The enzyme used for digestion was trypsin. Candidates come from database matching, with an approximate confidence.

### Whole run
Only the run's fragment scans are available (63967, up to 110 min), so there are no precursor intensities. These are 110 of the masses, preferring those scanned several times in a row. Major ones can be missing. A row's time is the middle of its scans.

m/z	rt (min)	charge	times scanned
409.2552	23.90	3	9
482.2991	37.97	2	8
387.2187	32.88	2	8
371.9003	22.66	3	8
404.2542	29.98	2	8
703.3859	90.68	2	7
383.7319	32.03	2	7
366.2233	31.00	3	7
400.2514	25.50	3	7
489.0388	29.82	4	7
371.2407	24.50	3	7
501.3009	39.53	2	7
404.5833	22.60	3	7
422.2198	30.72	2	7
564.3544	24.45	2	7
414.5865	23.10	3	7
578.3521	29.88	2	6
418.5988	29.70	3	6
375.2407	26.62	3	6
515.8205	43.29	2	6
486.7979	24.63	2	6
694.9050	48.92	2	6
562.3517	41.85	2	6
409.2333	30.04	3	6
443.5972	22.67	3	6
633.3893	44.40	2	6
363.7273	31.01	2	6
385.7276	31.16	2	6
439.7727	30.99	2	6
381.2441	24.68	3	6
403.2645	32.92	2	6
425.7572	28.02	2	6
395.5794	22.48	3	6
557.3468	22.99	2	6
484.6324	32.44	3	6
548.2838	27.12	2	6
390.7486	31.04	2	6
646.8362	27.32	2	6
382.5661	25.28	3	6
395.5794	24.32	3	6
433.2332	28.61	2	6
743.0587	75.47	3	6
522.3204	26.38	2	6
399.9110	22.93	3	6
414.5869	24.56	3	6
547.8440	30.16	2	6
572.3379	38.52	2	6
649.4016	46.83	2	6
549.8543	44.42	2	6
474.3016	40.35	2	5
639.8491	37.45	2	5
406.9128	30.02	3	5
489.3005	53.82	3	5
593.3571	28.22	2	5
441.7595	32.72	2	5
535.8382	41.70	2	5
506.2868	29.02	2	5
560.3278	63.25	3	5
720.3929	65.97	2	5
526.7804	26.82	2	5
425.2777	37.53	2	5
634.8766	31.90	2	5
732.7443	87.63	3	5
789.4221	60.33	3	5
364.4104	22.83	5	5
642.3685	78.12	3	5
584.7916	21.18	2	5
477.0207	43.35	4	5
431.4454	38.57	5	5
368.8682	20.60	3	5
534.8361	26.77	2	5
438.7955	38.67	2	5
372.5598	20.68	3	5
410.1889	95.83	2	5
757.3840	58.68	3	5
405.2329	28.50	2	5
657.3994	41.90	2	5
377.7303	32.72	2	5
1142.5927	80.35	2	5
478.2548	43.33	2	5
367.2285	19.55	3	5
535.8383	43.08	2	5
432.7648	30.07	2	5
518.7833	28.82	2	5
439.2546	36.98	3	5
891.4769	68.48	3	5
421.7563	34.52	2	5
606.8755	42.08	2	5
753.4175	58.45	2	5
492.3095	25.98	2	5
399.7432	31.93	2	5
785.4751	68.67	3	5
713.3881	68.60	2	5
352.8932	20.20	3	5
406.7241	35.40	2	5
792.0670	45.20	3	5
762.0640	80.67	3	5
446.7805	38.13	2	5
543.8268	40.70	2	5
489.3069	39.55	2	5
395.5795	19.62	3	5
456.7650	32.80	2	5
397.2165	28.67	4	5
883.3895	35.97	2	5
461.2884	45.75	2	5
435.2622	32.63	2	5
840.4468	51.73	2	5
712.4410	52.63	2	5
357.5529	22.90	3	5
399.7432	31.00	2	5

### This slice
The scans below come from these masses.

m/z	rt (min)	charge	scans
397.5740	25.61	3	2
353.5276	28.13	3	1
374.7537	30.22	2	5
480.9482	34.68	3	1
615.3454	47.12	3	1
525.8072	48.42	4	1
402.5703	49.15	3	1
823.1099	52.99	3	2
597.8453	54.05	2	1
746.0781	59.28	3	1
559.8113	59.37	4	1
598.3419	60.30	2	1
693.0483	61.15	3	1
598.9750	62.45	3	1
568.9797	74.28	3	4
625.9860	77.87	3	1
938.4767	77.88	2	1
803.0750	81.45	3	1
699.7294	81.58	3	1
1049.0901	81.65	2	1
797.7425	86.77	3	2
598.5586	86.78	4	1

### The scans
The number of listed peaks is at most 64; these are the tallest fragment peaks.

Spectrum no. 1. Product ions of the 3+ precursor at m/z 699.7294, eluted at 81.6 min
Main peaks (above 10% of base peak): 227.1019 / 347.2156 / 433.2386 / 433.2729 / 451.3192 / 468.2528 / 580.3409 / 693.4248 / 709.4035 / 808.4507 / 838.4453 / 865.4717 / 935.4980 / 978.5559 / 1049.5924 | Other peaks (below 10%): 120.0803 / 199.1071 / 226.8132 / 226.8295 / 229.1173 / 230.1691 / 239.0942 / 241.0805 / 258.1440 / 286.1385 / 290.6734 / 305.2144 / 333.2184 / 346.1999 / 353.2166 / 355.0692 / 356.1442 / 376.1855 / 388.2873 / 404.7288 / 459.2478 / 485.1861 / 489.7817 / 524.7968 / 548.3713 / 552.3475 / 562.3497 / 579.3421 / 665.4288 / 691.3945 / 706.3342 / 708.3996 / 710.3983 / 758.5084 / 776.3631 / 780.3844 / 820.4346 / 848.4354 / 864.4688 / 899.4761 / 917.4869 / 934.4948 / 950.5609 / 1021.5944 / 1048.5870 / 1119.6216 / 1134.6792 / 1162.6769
Rank 1: [+304.2071]-QFIDGLALPEEEK[+304.2071]
Est. probability: 99%
Marked peaks:
ion	m/z
imm. F	120.0803
internal-PE-28	199.1071
internal-PE	227.1019
internal-ID	229.1173
internal-IDG	286.1385
intact tag	305.2144
y3-18^2	346.1999
internal-PEE	356.1442
internal-FID	376.1855
b1	433.2729
y1	451.3192
y5-18^2	459.2478
y5^2	468.2528
internal-PEEE	485.1861
y6^2	524.7968
a2	552.3475
y2-18	562.3497
b2	580.3409
a3	665.4288
y3-18	691.3945
b3	693.4248
y3	709.4035
b4	808.4507
y4-18	820.4346
y4	838.4453
b5	865.4717
y5-18	917.4869
y5	935.4980
a6	950.5609
b6	978.5559
a7	1021.5944
y6	1048.5870
b7	1049.5924
y7	1119.6216
a8	1134.6792
b8	1162.6769

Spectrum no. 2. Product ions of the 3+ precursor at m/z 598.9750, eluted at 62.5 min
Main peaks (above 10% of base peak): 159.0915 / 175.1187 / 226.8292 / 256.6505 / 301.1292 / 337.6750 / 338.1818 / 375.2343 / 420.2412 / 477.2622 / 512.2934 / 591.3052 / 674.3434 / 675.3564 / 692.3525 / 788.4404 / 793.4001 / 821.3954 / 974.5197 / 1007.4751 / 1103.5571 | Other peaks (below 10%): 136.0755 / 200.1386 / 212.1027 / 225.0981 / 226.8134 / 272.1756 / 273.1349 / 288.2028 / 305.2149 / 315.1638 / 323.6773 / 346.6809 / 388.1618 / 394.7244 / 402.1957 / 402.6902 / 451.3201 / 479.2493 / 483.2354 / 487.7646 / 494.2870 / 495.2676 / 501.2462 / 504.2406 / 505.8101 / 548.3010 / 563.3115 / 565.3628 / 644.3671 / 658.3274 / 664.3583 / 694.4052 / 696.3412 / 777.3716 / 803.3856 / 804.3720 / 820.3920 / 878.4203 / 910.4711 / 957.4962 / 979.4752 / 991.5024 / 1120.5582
Rank 1: [+304.2071]-DGNTEWIYHSLR
Est. probability: 99%
Marked peaks:
ion	m/z
imm. Y	136.0755
imm. W	159.0915
y1	175.1187
internal-HS	225.0981
y4^2	256.6505
internal-YH-28	273.1349
y2	288.2028
internal-YH	301.1292
intact tag	305.2149
y5^2	338.1818
y3	375.2343
internal-YHS	388.1618
y6^2	394.7244
b1	420.2412
b2	477.2622
y7-17^2	479.2493
y7^2	487.7646
y4-18	494.2870
y4-17	495.2676
internal-IYHS	501.2462
y4	512.2934
a3	563.3115
b3	591.3052
y5-17	658.3274
a4	664.3583
b4-18	674.3434
y5	675.3564
b4	692.3525
y6	788.4404
a5	793.4001
b5-18	803.3856
b5-17	804.3720
b5	821.3954
y7-17	957.4962
y7	974.5197
a6	979.4752
b6	1007.4751
y8	1103.5571
b7	1120.5582

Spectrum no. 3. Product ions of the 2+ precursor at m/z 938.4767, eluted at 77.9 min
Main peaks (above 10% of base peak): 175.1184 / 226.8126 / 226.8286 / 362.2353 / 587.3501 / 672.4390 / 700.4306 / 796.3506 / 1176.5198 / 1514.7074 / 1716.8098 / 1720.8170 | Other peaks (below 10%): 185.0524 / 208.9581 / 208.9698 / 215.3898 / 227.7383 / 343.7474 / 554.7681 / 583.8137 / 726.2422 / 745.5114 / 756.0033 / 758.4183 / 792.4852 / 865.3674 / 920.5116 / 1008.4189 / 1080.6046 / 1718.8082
Rank 1: [+304.2071]-GPQLPAPN[+0.9840]MLMMDR
Est. probability: 80%
Marked peaks:
ion	m/z
y1	175.1184
b1	362.2353
b3	587.3501
a4	672.4390
b4	700.4306
y6	796.3506
y8	1008.4189
b8	1080.6046
y10	1176.5198
y13	1514.7074

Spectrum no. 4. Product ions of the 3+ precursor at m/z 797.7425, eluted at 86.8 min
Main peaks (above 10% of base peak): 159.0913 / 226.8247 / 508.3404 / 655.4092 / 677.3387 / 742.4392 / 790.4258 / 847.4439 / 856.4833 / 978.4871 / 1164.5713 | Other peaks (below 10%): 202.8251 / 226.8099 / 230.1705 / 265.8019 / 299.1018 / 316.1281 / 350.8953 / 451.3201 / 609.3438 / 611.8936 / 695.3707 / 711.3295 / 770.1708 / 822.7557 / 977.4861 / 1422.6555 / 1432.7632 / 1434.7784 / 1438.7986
Rank 1: [+304.2071]-ENELGMWEELNSFGK[+304.2071]
Est. probability: 99%
Marked peaks:
ion	m/z
imm. W	159.0913
internal-WE	316.1281
y1	451.3201
y2	508.3404
y3	655.4092
b3	677.3387
y4	742.4392
b4	790.4258
b5	847.4439
y5	856.4833
b6	978.4871
b7	1164.5713
b9	1422.6555

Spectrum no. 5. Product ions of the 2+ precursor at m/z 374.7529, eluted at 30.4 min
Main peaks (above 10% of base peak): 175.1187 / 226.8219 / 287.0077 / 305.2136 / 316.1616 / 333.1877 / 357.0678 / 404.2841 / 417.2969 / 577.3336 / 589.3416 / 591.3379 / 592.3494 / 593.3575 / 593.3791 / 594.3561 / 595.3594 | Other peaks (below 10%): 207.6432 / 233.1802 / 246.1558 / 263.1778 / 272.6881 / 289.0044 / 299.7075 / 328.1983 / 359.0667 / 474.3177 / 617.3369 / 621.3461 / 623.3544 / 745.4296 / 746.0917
Rank 1: none found

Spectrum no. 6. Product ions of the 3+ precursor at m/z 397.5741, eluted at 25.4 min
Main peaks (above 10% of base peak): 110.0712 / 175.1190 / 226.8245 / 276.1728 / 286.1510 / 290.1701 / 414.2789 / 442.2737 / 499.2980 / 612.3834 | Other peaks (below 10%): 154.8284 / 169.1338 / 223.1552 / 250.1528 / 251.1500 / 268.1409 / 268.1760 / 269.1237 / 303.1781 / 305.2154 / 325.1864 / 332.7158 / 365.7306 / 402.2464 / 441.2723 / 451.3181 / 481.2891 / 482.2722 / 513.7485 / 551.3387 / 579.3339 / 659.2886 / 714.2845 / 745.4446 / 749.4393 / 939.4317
Rank 1: [+304.2071]-HHLPVQR
Est. probability: 99%
Marked peaks:
ion	m/z
imm. H	110.0712
y1	175.1190
internal-HL-28	223.1552
y4^2	250.1528
internal-HL	251.1500
y2-17	286.1510
b2^2	290.1701
y2	303.1781
intact tag	305.2154
internal-PVQ	325.1864
y3	402.2464
a1	414.2789
b1	442.2737
y4-18	481.2891
y4-17	482.2722
y4	499.2980
a2	551.3387
b2	579.3339
y5	612.3834
y6	749.4393

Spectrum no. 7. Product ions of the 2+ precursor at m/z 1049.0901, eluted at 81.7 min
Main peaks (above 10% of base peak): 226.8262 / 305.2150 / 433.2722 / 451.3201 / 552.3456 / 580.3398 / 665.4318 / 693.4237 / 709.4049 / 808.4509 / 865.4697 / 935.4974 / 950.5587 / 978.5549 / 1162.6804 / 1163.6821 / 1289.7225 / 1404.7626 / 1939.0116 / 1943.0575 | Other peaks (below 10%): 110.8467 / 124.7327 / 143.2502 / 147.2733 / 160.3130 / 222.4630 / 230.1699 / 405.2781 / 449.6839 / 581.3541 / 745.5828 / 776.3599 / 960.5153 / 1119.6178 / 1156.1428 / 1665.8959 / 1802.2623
Same neutral mass as scan 1, in a different charge state and at about the same time. Shared peaks include scan 1's b4, b5, b6, b8, y1, y3, y5 and y7.
Rank 1: [+304.2071]-QFIDGLALPEEEK[+304.2071]
Est. probability: 99%
Marked peaks:
ion	m/z
intact tag	305.2150
a1	405.2781
b1	433.2722
y1	451.3201
a2	552.3456
b2	580.3398
a3	665.4318
b3	693.4237
y3	709.4049
b4	808.4509
b5	865.4697
y5	935.4974
a6	950.5587
b6	978.5549
y7	1119.6178
b8	1162.6804
y9	1289.7225
y10	1404.7626

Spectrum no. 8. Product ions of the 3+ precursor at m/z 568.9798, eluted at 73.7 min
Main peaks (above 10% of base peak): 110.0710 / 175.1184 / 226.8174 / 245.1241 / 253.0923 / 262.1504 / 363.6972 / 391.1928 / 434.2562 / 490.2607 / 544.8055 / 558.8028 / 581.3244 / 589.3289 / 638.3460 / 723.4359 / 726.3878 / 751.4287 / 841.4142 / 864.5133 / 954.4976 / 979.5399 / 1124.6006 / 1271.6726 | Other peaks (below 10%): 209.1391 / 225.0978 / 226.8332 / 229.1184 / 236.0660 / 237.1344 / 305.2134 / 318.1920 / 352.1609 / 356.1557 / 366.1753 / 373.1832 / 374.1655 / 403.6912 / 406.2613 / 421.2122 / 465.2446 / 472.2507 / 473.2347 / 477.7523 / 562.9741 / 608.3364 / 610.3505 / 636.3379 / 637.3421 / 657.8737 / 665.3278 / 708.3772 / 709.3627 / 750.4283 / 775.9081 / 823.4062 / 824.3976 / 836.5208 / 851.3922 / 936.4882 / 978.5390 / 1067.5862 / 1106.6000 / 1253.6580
Rank 1: [+304.2071]-EFGLLDHVVESR
Est. probability: 50%
Other possibilities: [+304.2071]-EFGLIDHVVESR, probability 50%
The I/L forms fit the peaks equally well.
Marked peaks, assuming the first:
ion	m/z
imm. H	110.0710
y1	175.1184
internal-HV-28	209.1391
internal-DH-28	225.0978
internal-LD	229.1184
internal-HV	237.1344
y2-17	245.1241
internal-DH	253.0923
y2	262.1504
intact tag	305.2134
internal-DHV	352.1609
y6^2	363.6972
internal-LDH	366.1753
y3-18	373.1832
y3-17	374.1655
y3	391.1928
a1	406.2613
y7^2	421.2122
b1	434.2562
internal-LDHV	465.2446
y4-18	472.2507
y4-17	473.2347
y8^2	477.7523
y4	490.2607
b7^2	558.8028
prec-18^3	562.9741
b2	581.3244
y5	589.3289
b8^2	608.3364
a3	610.3505
y11^2	636.3379
b3	638.3460
b9^2	657.8737
y6-18	708.3772
y6-17	709.3627
a4	723.4359
y6	726.3878
b4	751.4287
y7-18	823.4062
a5	836.5208
y7	841.4142
b5	864.5133
y8-18	936.4882
y8	954.4976
b6	979.5399
y9	1067.5862
y10-18	1106.6000
y10	1124.6006
y11-18	1253.6580
y11	1271.6726

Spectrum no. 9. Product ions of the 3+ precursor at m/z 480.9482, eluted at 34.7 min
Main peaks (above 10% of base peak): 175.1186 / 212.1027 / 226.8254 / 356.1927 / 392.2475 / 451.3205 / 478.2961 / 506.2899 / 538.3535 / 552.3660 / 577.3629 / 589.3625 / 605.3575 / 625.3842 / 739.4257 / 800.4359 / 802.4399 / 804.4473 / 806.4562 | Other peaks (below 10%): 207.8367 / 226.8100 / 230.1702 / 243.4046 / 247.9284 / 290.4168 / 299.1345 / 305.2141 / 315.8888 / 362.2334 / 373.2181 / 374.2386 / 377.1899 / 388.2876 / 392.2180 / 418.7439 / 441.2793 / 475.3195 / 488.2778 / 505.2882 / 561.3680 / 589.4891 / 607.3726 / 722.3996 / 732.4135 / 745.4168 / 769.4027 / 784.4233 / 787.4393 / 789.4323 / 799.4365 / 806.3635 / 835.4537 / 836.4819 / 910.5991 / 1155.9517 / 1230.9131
Rank 1: [+304.2071]-SNVPNSSK[+304.2071]
Est. probability: 99%
Marked peaks:
ion	m/z
internal-PNS	299.1345
intact tag	305.2141
b1	392.2475
y5^2	418.7439
y1	451.3205
a2	478.2961
b2-18	488.2778
b2	506.2899
y2	538.3535
a3	577.3629
b3	605.3575
y3-18	607.3726
y3	625.3842
y4-17	722.3996
y4	739.4257
y5	836.4819

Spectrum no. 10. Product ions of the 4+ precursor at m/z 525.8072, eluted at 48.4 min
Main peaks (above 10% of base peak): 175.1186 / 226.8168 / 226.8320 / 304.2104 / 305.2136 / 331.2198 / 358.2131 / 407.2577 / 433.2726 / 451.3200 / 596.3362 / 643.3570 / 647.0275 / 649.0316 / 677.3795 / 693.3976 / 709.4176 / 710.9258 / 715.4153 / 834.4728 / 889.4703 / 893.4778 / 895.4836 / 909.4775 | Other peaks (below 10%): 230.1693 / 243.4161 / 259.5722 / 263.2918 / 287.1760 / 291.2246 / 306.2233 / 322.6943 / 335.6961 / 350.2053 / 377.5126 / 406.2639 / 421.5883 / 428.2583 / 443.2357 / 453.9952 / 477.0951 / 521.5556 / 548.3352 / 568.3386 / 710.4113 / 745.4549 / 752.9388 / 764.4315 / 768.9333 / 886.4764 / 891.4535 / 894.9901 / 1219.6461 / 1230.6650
Rank 1: [+304.2071]-QYIEK[+304.2071]DAALERR
Est. probability: 99%
Marked peaks:
ion	m/z
y1	175.1186
y4^2	287.1760
intact tag	305.2136
y5^2	322.6943
y2	331.2198
y6^2	358.2131
y8^3	421.5883
b1	433.2726
y3-17	443.2357
a2	568.3386
b2	596.3362
internal-EK[+304.2071]D	677.3795
b6^2	693.3976
b3	709.4176
y6	715.4153
y10^2	752.9388
b8^2	764.4315
y11^2	834.4728

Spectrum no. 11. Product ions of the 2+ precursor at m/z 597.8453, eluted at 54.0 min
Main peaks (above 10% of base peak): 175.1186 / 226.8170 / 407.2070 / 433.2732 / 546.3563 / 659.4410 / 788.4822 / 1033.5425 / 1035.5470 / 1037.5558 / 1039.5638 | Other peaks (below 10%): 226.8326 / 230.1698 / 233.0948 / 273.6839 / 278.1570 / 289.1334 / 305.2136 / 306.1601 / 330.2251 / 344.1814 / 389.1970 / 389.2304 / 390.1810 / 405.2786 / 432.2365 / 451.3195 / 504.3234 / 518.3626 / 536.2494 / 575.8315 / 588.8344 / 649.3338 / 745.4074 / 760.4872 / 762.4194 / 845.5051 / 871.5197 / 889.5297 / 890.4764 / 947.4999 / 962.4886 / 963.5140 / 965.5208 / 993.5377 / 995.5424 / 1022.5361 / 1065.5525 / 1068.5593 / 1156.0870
Rank 1: [+304.2071]-QIIETMR
Est. probability: 99%
Marked peaks:
ion	m/z
y1	175.1186
y2-17	289.1334
intact tag	305.2136
y2	306.1601
internal-IET	344.1814
y3-18	389.1970
y3-17	390.1810
a1	405.2786
y3	407.2070
b1	433.2732
a2	518.3626
y4	536.2494
b2	546.3563
prec-18^2	588.8344
y5	649.3338
b3	659.4410
a4	760.4872
y6	762.4194
b4	788.4822
b5-18	871.5197
b5	889.5297

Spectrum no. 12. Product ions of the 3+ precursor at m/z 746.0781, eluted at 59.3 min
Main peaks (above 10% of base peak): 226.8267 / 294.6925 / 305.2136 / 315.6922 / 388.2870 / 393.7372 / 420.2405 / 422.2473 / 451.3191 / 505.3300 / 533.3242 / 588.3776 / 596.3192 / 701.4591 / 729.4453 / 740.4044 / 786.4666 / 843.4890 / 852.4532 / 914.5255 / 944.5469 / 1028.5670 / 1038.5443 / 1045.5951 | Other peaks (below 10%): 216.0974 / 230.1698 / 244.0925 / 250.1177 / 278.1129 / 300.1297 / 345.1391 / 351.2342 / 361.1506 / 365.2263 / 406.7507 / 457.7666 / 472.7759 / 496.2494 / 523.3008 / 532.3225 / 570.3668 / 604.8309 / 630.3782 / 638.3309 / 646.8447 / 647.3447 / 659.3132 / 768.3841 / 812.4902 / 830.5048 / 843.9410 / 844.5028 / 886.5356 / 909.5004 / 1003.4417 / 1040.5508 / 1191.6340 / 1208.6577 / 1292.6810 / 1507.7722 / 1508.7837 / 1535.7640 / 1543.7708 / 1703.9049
Rank 1: [+304.2071]-DIPVGGANYTNEIHK[+304.2071]
Est. probability: 99%
Marked peaks:
ion	m/z
internal-TN	216.0974
internal-NE	244.0925
internal-NY-28	250.1177
internal-NY	278.1129
y2^2	294.6925
internal-GGAN	300.1297
intact tag	305.2136
internal-TNE	345.1391
y3^2	351.2342
y4-18^2	406.7507
b1	420.2405
y1	451.3191
y5^2	472.7759
internal-PVGGAN	496.2494
a2	505.3300
y6^2	523.3008
b2	533.3242
y2-18	570.3668
y2	588.3776
y7-17^2	596.3192
y7^2	604.8309
b3	630.3782
y3	701.4591
b4	729.4453
prec-17^3	740.4044
b5	786.4666
y4-18	812.4902
y4	830.5048
b6	843.4890
y13-17^2	843.9410
y13^2	852.4532
a7	886.5356
b7	914.5255
y5	944.5469
b8	1028.5670
y6	1045.5951
b9	1191.6340
y7	1208.6577
b10	1292.6810
y11	1507.7722
y11 isotope	1508.7837
b12	1535.7640
y13	1703.9049

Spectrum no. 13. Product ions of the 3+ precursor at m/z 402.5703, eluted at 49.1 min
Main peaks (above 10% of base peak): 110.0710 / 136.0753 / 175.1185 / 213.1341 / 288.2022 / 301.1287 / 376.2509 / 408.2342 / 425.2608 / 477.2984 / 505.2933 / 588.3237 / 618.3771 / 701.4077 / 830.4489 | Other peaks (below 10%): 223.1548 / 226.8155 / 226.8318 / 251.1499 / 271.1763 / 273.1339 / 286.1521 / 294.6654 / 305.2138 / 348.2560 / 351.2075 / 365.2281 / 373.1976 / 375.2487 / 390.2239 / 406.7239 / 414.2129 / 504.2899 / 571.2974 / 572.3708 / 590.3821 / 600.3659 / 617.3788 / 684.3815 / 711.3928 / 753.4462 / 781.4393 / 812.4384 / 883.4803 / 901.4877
Rank 1: [+304.2071]-AELYHLR
Est. probability: 99%
Marked peaks:
ion	m/z
imm. H	110.0710
imm. Y	136.0753
y1	175.1185
y3^2	213.1341
internal-HL-28	223.1548
internal-HL	251.1499
y2-17	271.1763
internal-YH-28	273.1339
y4-17^2	286.1521
y2	288.2022
y4^2	294.6654
internal-YH	301.1287
intact tag	305.2138
a1	348.2560
y5^2	351.2075
b1	376.2509
y6-18^2	406.7239
y3-17	408.2342
internal-LYH	414.2129
y3	425.2608
a2	477.2984
b2	505.2933
y4-17	571.2974
y4	588.3237
a3	590.3821
b3-18	600.3659
b3	618.3771
y5-17	684.3815
y5	701.4077
a4	753.4462
b4	781.4393
y6-18	812.4384
y6	830.4489

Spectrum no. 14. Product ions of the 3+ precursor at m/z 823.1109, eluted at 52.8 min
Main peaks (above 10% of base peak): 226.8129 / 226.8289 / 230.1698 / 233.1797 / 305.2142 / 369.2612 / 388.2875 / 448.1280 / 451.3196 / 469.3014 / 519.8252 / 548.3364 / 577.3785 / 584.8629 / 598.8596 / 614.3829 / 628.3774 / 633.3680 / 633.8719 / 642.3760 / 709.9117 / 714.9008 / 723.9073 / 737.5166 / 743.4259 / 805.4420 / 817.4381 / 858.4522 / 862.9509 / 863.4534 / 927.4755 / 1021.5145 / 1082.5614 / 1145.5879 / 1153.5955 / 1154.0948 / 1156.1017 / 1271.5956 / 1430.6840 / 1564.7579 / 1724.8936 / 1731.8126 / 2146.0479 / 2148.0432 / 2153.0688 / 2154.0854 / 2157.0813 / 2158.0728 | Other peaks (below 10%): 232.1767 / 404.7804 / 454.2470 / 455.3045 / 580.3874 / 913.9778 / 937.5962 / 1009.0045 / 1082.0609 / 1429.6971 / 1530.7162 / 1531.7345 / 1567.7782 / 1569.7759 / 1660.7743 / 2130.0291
Rank 1: [+304.2071]-K[+304.2071]AETGTSYYDEYK[+304.2071]
Est. probability: 99%
Marked peaks:
ion	m/z
intact tag	305.2142
b1^2	369.2612
b2^2	404.7804
y1	451.3196
b3^2	469.3014
b4^2	519.8252
b5^2	548.3364
b6^2	598.8596
y2	614.3829
b7-18^2	633.3680
b7-18^2 isotope	633.8719
b7^2	642.3760
b8-18^2	714.9008
b8^2	723.9073
b1	737.5166
y3	743.4259
b9^2	805.4420
prec-17^3	817.4381
y4	858.4522
b10^2	862.9509
b10^2 isotope	863.4534
b11^2	927.4755
b3	937.5962
b12^2	1009.0045
y5	1021.5145
y10	1530.7162
b10	1724.8936

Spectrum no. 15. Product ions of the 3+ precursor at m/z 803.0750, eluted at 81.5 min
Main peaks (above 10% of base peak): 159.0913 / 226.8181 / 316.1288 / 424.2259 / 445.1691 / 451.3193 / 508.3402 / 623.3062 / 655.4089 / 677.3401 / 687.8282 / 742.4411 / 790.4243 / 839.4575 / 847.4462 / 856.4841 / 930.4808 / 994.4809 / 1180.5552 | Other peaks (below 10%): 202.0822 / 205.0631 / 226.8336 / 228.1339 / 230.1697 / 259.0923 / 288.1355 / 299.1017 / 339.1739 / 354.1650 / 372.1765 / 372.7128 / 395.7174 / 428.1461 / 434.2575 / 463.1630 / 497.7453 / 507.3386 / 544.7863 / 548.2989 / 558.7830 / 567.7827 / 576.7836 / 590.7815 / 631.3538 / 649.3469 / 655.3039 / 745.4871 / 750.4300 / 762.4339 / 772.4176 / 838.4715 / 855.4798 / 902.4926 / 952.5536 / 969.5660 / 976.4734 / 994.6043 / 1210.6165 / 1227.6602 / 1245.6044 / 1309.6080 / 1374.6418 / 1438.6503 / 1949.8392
Relative to scan 4, this peptide measures about 16.00 Da heavier. Shared peaks include scan 4's b3, b4, b5, y1, y2, y3, y4 and y5. Moved by the same mass: scan 4's b6 to 994.4809, b7 to 1180.5552, b9 to 1438.6503.
Rank 1: [+304.2071]-ENELGM[+15.9949]WEELNSFGK[+304.2071]
Est. probability: 99%
Marked peaks:
ion	m/z
imm. W	159.0913
internal-NS	202.0822
internal-GM[+15.9949]	205.0631
internal-LN	228.1339
internal-EE	259.0923
internal-WE-28	288.1355
internal-WE	316.1288
internal-EEL-18	354.1650
internal-EEL	372.1765
b1	434.2575
internal-WEE	445.1691
y1	451.3193
internal-M[+15.9949]WE	463.1630
y2	508.3402
b2	548.2989
a3	649.3469
y3	655.4089
b3	677.3401
y4	742.4411
a4	762.4339
b4-18	772.4176
b4	790.4243
y5-18	838.4715
y5-17	839.4575
b5	847.4462
y5	856.4841
b6-64	930.4808
y6	969.5660
b6-18	976.4734
b6	994.4809
b7	1180.5552
y8-17	1210.6165
y8	1227.6602
b8-64	1245.6044
b8	1309.6080
b9-64	1374.6418
b9	1438.6503

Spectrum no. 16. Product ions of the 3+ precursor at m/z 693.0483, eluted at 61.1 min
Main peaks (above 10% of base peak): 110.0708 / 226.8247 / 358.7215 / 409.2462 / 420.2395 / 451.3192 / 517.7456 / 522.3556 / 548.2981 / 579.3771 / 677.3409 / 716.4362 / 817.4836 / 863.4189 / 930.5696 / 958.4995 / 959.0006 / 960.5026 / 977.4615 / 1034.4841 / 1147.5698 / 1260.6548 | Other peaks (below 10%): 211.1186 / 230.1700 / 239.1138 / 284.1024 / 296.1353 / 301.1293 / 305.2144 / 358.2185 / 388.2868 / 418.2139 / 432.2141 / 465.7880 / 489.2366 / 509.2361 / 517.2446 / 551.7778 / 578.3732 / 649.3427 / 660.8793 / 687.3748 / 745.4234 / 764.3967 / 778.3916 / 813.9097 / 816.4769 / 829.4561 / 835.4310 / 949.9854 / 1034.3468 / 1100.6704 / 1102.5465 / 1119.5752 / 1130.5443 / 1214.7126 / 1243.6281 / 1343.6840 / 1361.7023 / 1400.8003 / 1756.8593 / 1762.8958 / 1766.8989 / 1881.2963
Rank 1: [+304.2071]-DQEWNGIITHGAK[+304.2071]
Est. probability: 99%
Marked peaks:
ion	m/z
imm. H	110.0708
internal-TH-28	211.1186
internal-TH	239.1138
internal-THG	296.1353
internal-WN	301.1293
intact tag	305.2144
y4^2	358.7215
y5^2	409.2462
b1	420.2395
y1	451.3192
y6^2	465.7880
y2	522.3556
b2	548.2981
y3	579.3771
a3	649.3427
b3	677.3409
prec-17^3	687.3748
y4	716.4362
b11^2	778.3916
b12^2	813.9097
y5	817.4836
y12^2	829.4561
a4	835.4310
b4	863.4189
y6	930.5696
b5	977.4615
b6	1034.4841
y8	1100.6704
a7	1119.5752
b7-17	1130.5443
b7	1147.5698
y9	1214.7126
b8-17	1243.6281
b8	1260.6548
b9-18	1343.6840
b9	1361.7023
y10	1400.8003

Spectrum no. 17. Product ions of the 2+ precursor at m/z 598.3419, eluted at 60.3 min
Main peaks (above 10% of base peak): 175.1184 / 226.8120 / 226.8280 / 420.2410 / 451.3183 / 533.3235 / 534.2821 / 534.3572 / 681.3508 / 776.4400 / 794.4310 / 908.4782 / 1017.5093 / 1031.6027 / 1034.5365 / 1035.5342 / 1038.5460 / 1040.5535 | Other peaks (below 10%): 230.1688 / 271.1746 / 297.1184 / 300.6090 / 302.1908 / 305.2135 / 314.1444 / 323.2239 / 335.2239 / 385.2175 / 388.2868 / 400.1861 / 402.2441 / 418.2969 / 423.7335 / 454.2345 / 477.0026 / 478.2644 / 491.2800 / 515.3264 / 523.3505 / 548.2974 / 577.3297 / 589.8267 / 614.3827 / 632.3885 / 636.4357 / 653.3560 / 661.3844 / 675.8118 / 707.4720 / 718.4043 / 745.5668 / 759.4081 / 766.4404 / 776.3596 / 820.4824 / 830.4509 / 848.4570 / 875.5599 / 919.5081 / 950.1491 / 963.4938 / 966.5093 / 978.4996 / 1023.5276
Rank 1: [+304.2071]-DNFIGGIR
Est. probability: 90%
Marked peaks:
ion	m/z
y1	175.1184
y2-17	271.1746
intact tag	305.2135
y4-17	385.2175
y4	402.2441
b1	420.2410
y5	515.3264
b2	534.2821
prec-17^2	589.8267
a3	653.3560
b3	681.3508
y7-17	759.4081
a4	766.4404
y7	776.4400
b4	794.4310
b6	908.4782

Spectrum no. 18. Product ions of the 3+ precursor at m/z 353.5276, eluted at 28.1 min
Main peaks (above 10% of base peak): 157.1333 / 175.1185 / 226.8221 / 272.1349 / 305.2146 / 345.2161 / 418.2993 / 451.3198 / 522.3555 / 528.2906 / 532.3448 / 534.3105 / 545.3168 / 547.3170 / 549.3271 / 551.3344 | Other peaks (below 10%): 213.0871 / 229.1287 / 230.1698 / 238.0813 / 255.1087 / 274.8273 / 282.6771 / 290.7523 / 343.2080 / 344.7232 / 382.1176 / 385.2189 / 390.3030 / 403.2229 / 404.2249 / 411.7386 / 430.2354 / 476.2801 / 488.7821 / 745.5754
Rank 1: no confident match

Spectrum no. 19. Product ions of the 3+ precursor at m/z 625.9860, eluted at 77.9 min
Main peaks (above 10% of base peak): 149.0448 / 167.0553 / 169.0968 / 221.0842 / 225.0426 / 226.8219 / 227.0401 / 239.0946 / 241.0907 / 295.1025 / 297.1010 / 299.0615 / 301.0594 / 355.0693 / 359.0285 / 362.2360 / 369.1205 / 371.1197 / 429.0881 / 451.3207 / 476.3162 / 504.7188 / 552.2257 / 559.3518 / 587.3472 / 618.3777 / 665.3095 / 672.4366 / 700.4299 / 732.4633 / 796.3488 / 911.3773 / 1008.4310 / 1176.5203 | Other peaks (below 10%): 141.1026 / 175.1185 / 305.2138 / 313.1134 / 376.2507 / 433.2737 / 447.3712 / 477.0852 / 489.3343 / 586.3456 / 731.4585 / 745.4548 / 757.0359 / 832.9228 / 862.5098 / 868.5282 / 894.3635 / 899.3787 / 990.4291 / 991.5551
Rank 1: [+304.2071]-GPQLPAPN[+0.9840]MLMMDR
Est. probability: 99%
Marked peaks:
ion	m/z
y1	175.1185
intact tag	305.2138
b1	362.2360
y8^2	504.7188
y4	552.2257
a3	559.3518
b3	587.3472
y5	665.3095
a4	672.4366
b4	700.4299
y6	796.3488
b6	868.5282
y7	911.3773
y8	1008.4310
y10	1176.5203

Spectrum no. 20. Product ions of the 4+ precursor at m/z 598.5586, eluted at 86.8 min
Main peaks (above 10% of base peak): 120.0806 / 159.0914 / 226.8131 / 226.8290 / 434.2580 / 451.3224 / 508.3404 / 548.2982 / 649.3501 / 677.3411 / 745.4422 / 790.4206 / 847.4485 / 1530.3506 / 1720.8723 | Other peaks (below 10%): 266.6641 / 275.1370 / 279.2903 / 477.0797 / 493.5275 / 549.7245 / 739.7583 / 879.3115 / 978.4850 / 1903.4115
The same neutral mass as scan 4, in a different charge state and at about the same time. Shared peaks include that scan's b3, b4, b5, b6, y1 and y2.
Rank 1: [+304.2071]-ENELGMWEELNSFGK[+304.2071]
Est. probability: 99%
Marked peaks:
ion	m/z
imm. F	120.0806
imm. W	159.0914
b1	434.2580
y1	451.3224
y2	508.3404
b2	548.2982
a3	649.3501
b3	677.3411
b4	790.4206
b5	847.4485
b6	978.4850

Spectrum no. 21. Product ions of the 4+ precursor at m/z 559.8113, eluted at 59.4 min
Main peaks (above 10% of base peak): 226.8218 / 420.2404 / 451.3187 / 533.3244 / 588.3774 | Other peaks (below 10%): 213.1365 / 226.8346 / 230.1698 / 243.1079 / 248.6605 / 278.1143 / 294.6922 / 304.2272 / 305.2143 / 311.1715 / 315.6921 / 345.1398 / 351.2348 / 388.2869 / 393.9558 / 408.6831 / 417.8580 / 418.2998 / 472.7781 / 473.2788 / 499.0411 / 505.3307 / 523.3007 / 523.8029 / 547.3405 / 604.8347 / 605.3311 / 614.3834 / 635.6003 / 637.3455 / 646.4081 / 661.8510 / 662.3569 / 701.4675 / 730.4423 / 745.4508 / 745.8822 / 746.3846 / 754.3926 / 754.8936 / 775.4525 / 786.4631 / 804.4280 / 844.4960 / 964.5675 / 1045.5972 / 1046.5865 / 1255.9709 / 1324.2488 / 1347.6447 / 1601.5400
The same neutral mass as scan 12, at another charge and at about the same time. Recurring here: scan 12's y2, y2^2, y3, y3^2, y5^2, y6, y6^2 and y7^2.
Rank 1: [+304.2071]-DIPVGGANYTNEIHK[+304.2071]
Est. probability: 99%
Marked peaks:
ion	m/z
internal-GAN	243.1079
internal-NY	278.1143
y2^2	294.6922
intact tag	305.2143
internal-PVGG	311.1715
internal-TNE	345.1398
y3^2	351.2348
b1	420.2404
y1	451.3187
y5^2	472.7781
y5^2 isotope	473.2788
a2	505.3307
y6^2	523.3007
y6^2 isotope	523.8029
b2	533.3244
y2	588.3774
y7^2	604.8347
y7^2 isotope	605.3311
y8^2	661.8510
y3	701.4675
y11-17^2	745.8822
y11-17^2 isotope	746.3846
y11^2	754.3926
y11^2 isotope	754.8936
b5	786.4631
y6	1045.5972

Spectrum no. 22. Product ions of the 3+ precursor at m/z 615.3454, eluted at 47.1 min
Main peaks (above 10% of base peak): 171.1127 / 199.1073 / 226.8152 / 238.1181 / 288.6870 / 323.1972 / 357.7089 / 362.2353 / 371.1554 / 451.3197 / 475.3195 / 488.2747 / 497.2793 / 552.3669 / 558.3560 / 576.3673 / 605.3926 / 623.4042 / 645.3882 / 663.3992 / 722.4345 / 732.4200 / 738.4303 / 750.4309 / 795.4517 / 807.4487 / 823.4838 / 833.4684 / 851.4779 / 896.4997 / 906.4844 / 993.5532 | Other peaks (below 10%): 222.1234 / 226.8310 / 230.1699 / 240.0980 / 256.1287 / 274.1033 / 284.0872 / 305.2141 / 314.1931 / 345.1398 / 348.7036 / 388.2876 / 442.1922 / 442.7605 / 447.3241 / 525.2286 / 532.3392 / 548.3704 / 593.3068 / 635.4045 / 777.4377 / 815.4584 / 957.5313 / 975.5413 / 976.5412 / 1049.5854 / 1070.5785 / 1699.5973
Rank 1: [+304.2071]-GLTSSTPTGDATK[+304.2071]
Est. probability: 99%
Marked peaks:
ion	m/z
internal-TP-28	171.1127
internal-TP	199.1073
internal-PTG-18	238.1181
internal-PTG	256.1287
internal-TGD	274.1033
intact tag	305.2141
internal-TGDA	345.1398
b1	362.2353
internal-PTGD	371.1554
internal-PTGDA	442.1922
a2	447.3241
y1	451.3197
b2	475.3195
y7-18^2	488.2747
y7^2	497.2793
a3	548.3704
y2	552.3669
b3-18	558.3560
b3	576.3673
y3-18	605.3926
y3	623.4042
a4	635.4045
b4-18	645.3882
b4	663.3992
a5	722.4345
b5-18	732.4200
y4	738.4303
b5	750.4309
y5-18	777.4377
y5	795.4517
a6	823.4838
b6-18	833.4684
b6	851.4779
y6	896.4997
y7-18	975.5413
y7-18 isotope	976.5412
y7	993.5532
b8	1049.5854

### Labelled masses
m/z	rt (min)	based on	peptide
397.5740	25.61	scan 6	[+304.2071]-HHLPVQR
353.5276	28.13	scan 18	unknown
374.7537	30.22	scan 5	unknown
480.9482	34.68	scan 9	[+304.2071]-SNVPNSSK[+304.2071]
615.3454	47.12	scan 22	[+304.2071]-GLTSSTPTGDATK[+304.2071]
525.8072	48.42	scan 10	[+304.2071]-QYIEK[+304.2071]DAALERR
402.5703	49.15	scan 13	[+304.2071]-AELYHLR
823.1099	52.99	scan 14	[+304.2071]-K[+304.2071]AETGTSYYDEYK[+304.2071]
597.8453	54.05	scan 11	[+304.2071]-QIIETMR
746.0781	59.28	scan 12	[+304.2071]-DIPVGGANYTNEIHK[+304.2071]
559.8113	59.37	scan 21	[+304.2071]-DIPVGGANYTNEIHK[+304.2071]
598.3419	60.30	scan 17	[+304.2071]-DNFIGGIR
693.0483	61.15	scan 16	[+304.2071]-DQEWNGIITHGAK[+304.2071]
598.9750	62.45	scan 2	[+304.2071]-DGNTEWIYHSLR
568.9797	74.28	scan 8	[+304.2071]-EFGLLDHVVESR (I or L uncertain)
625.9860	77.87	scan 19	[+304.2071]-GPQLPAPN[+0.9840]MLMMDR
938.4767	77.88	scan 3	[+304.2071]-GPQLPAPN[+0.9840]MLMMDR (uncertain)
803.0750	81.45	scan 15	[+304.2071]-ENELGM[+15.9949]WEELNSFGK[+304.2071]
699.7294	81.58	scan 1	[+304.2071]-QFIDGLALPEEEK[+304.2071]
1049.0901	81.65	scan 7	[+304.2071]-QFIDGLALPEEEK[+304.2071]
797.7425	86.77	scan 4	[+304.2071]-ENELGMWEELNSFGK[+304.2071]
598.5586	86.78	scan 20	[+304.2071]-ENELGMWEELNSFGK[+304.2071]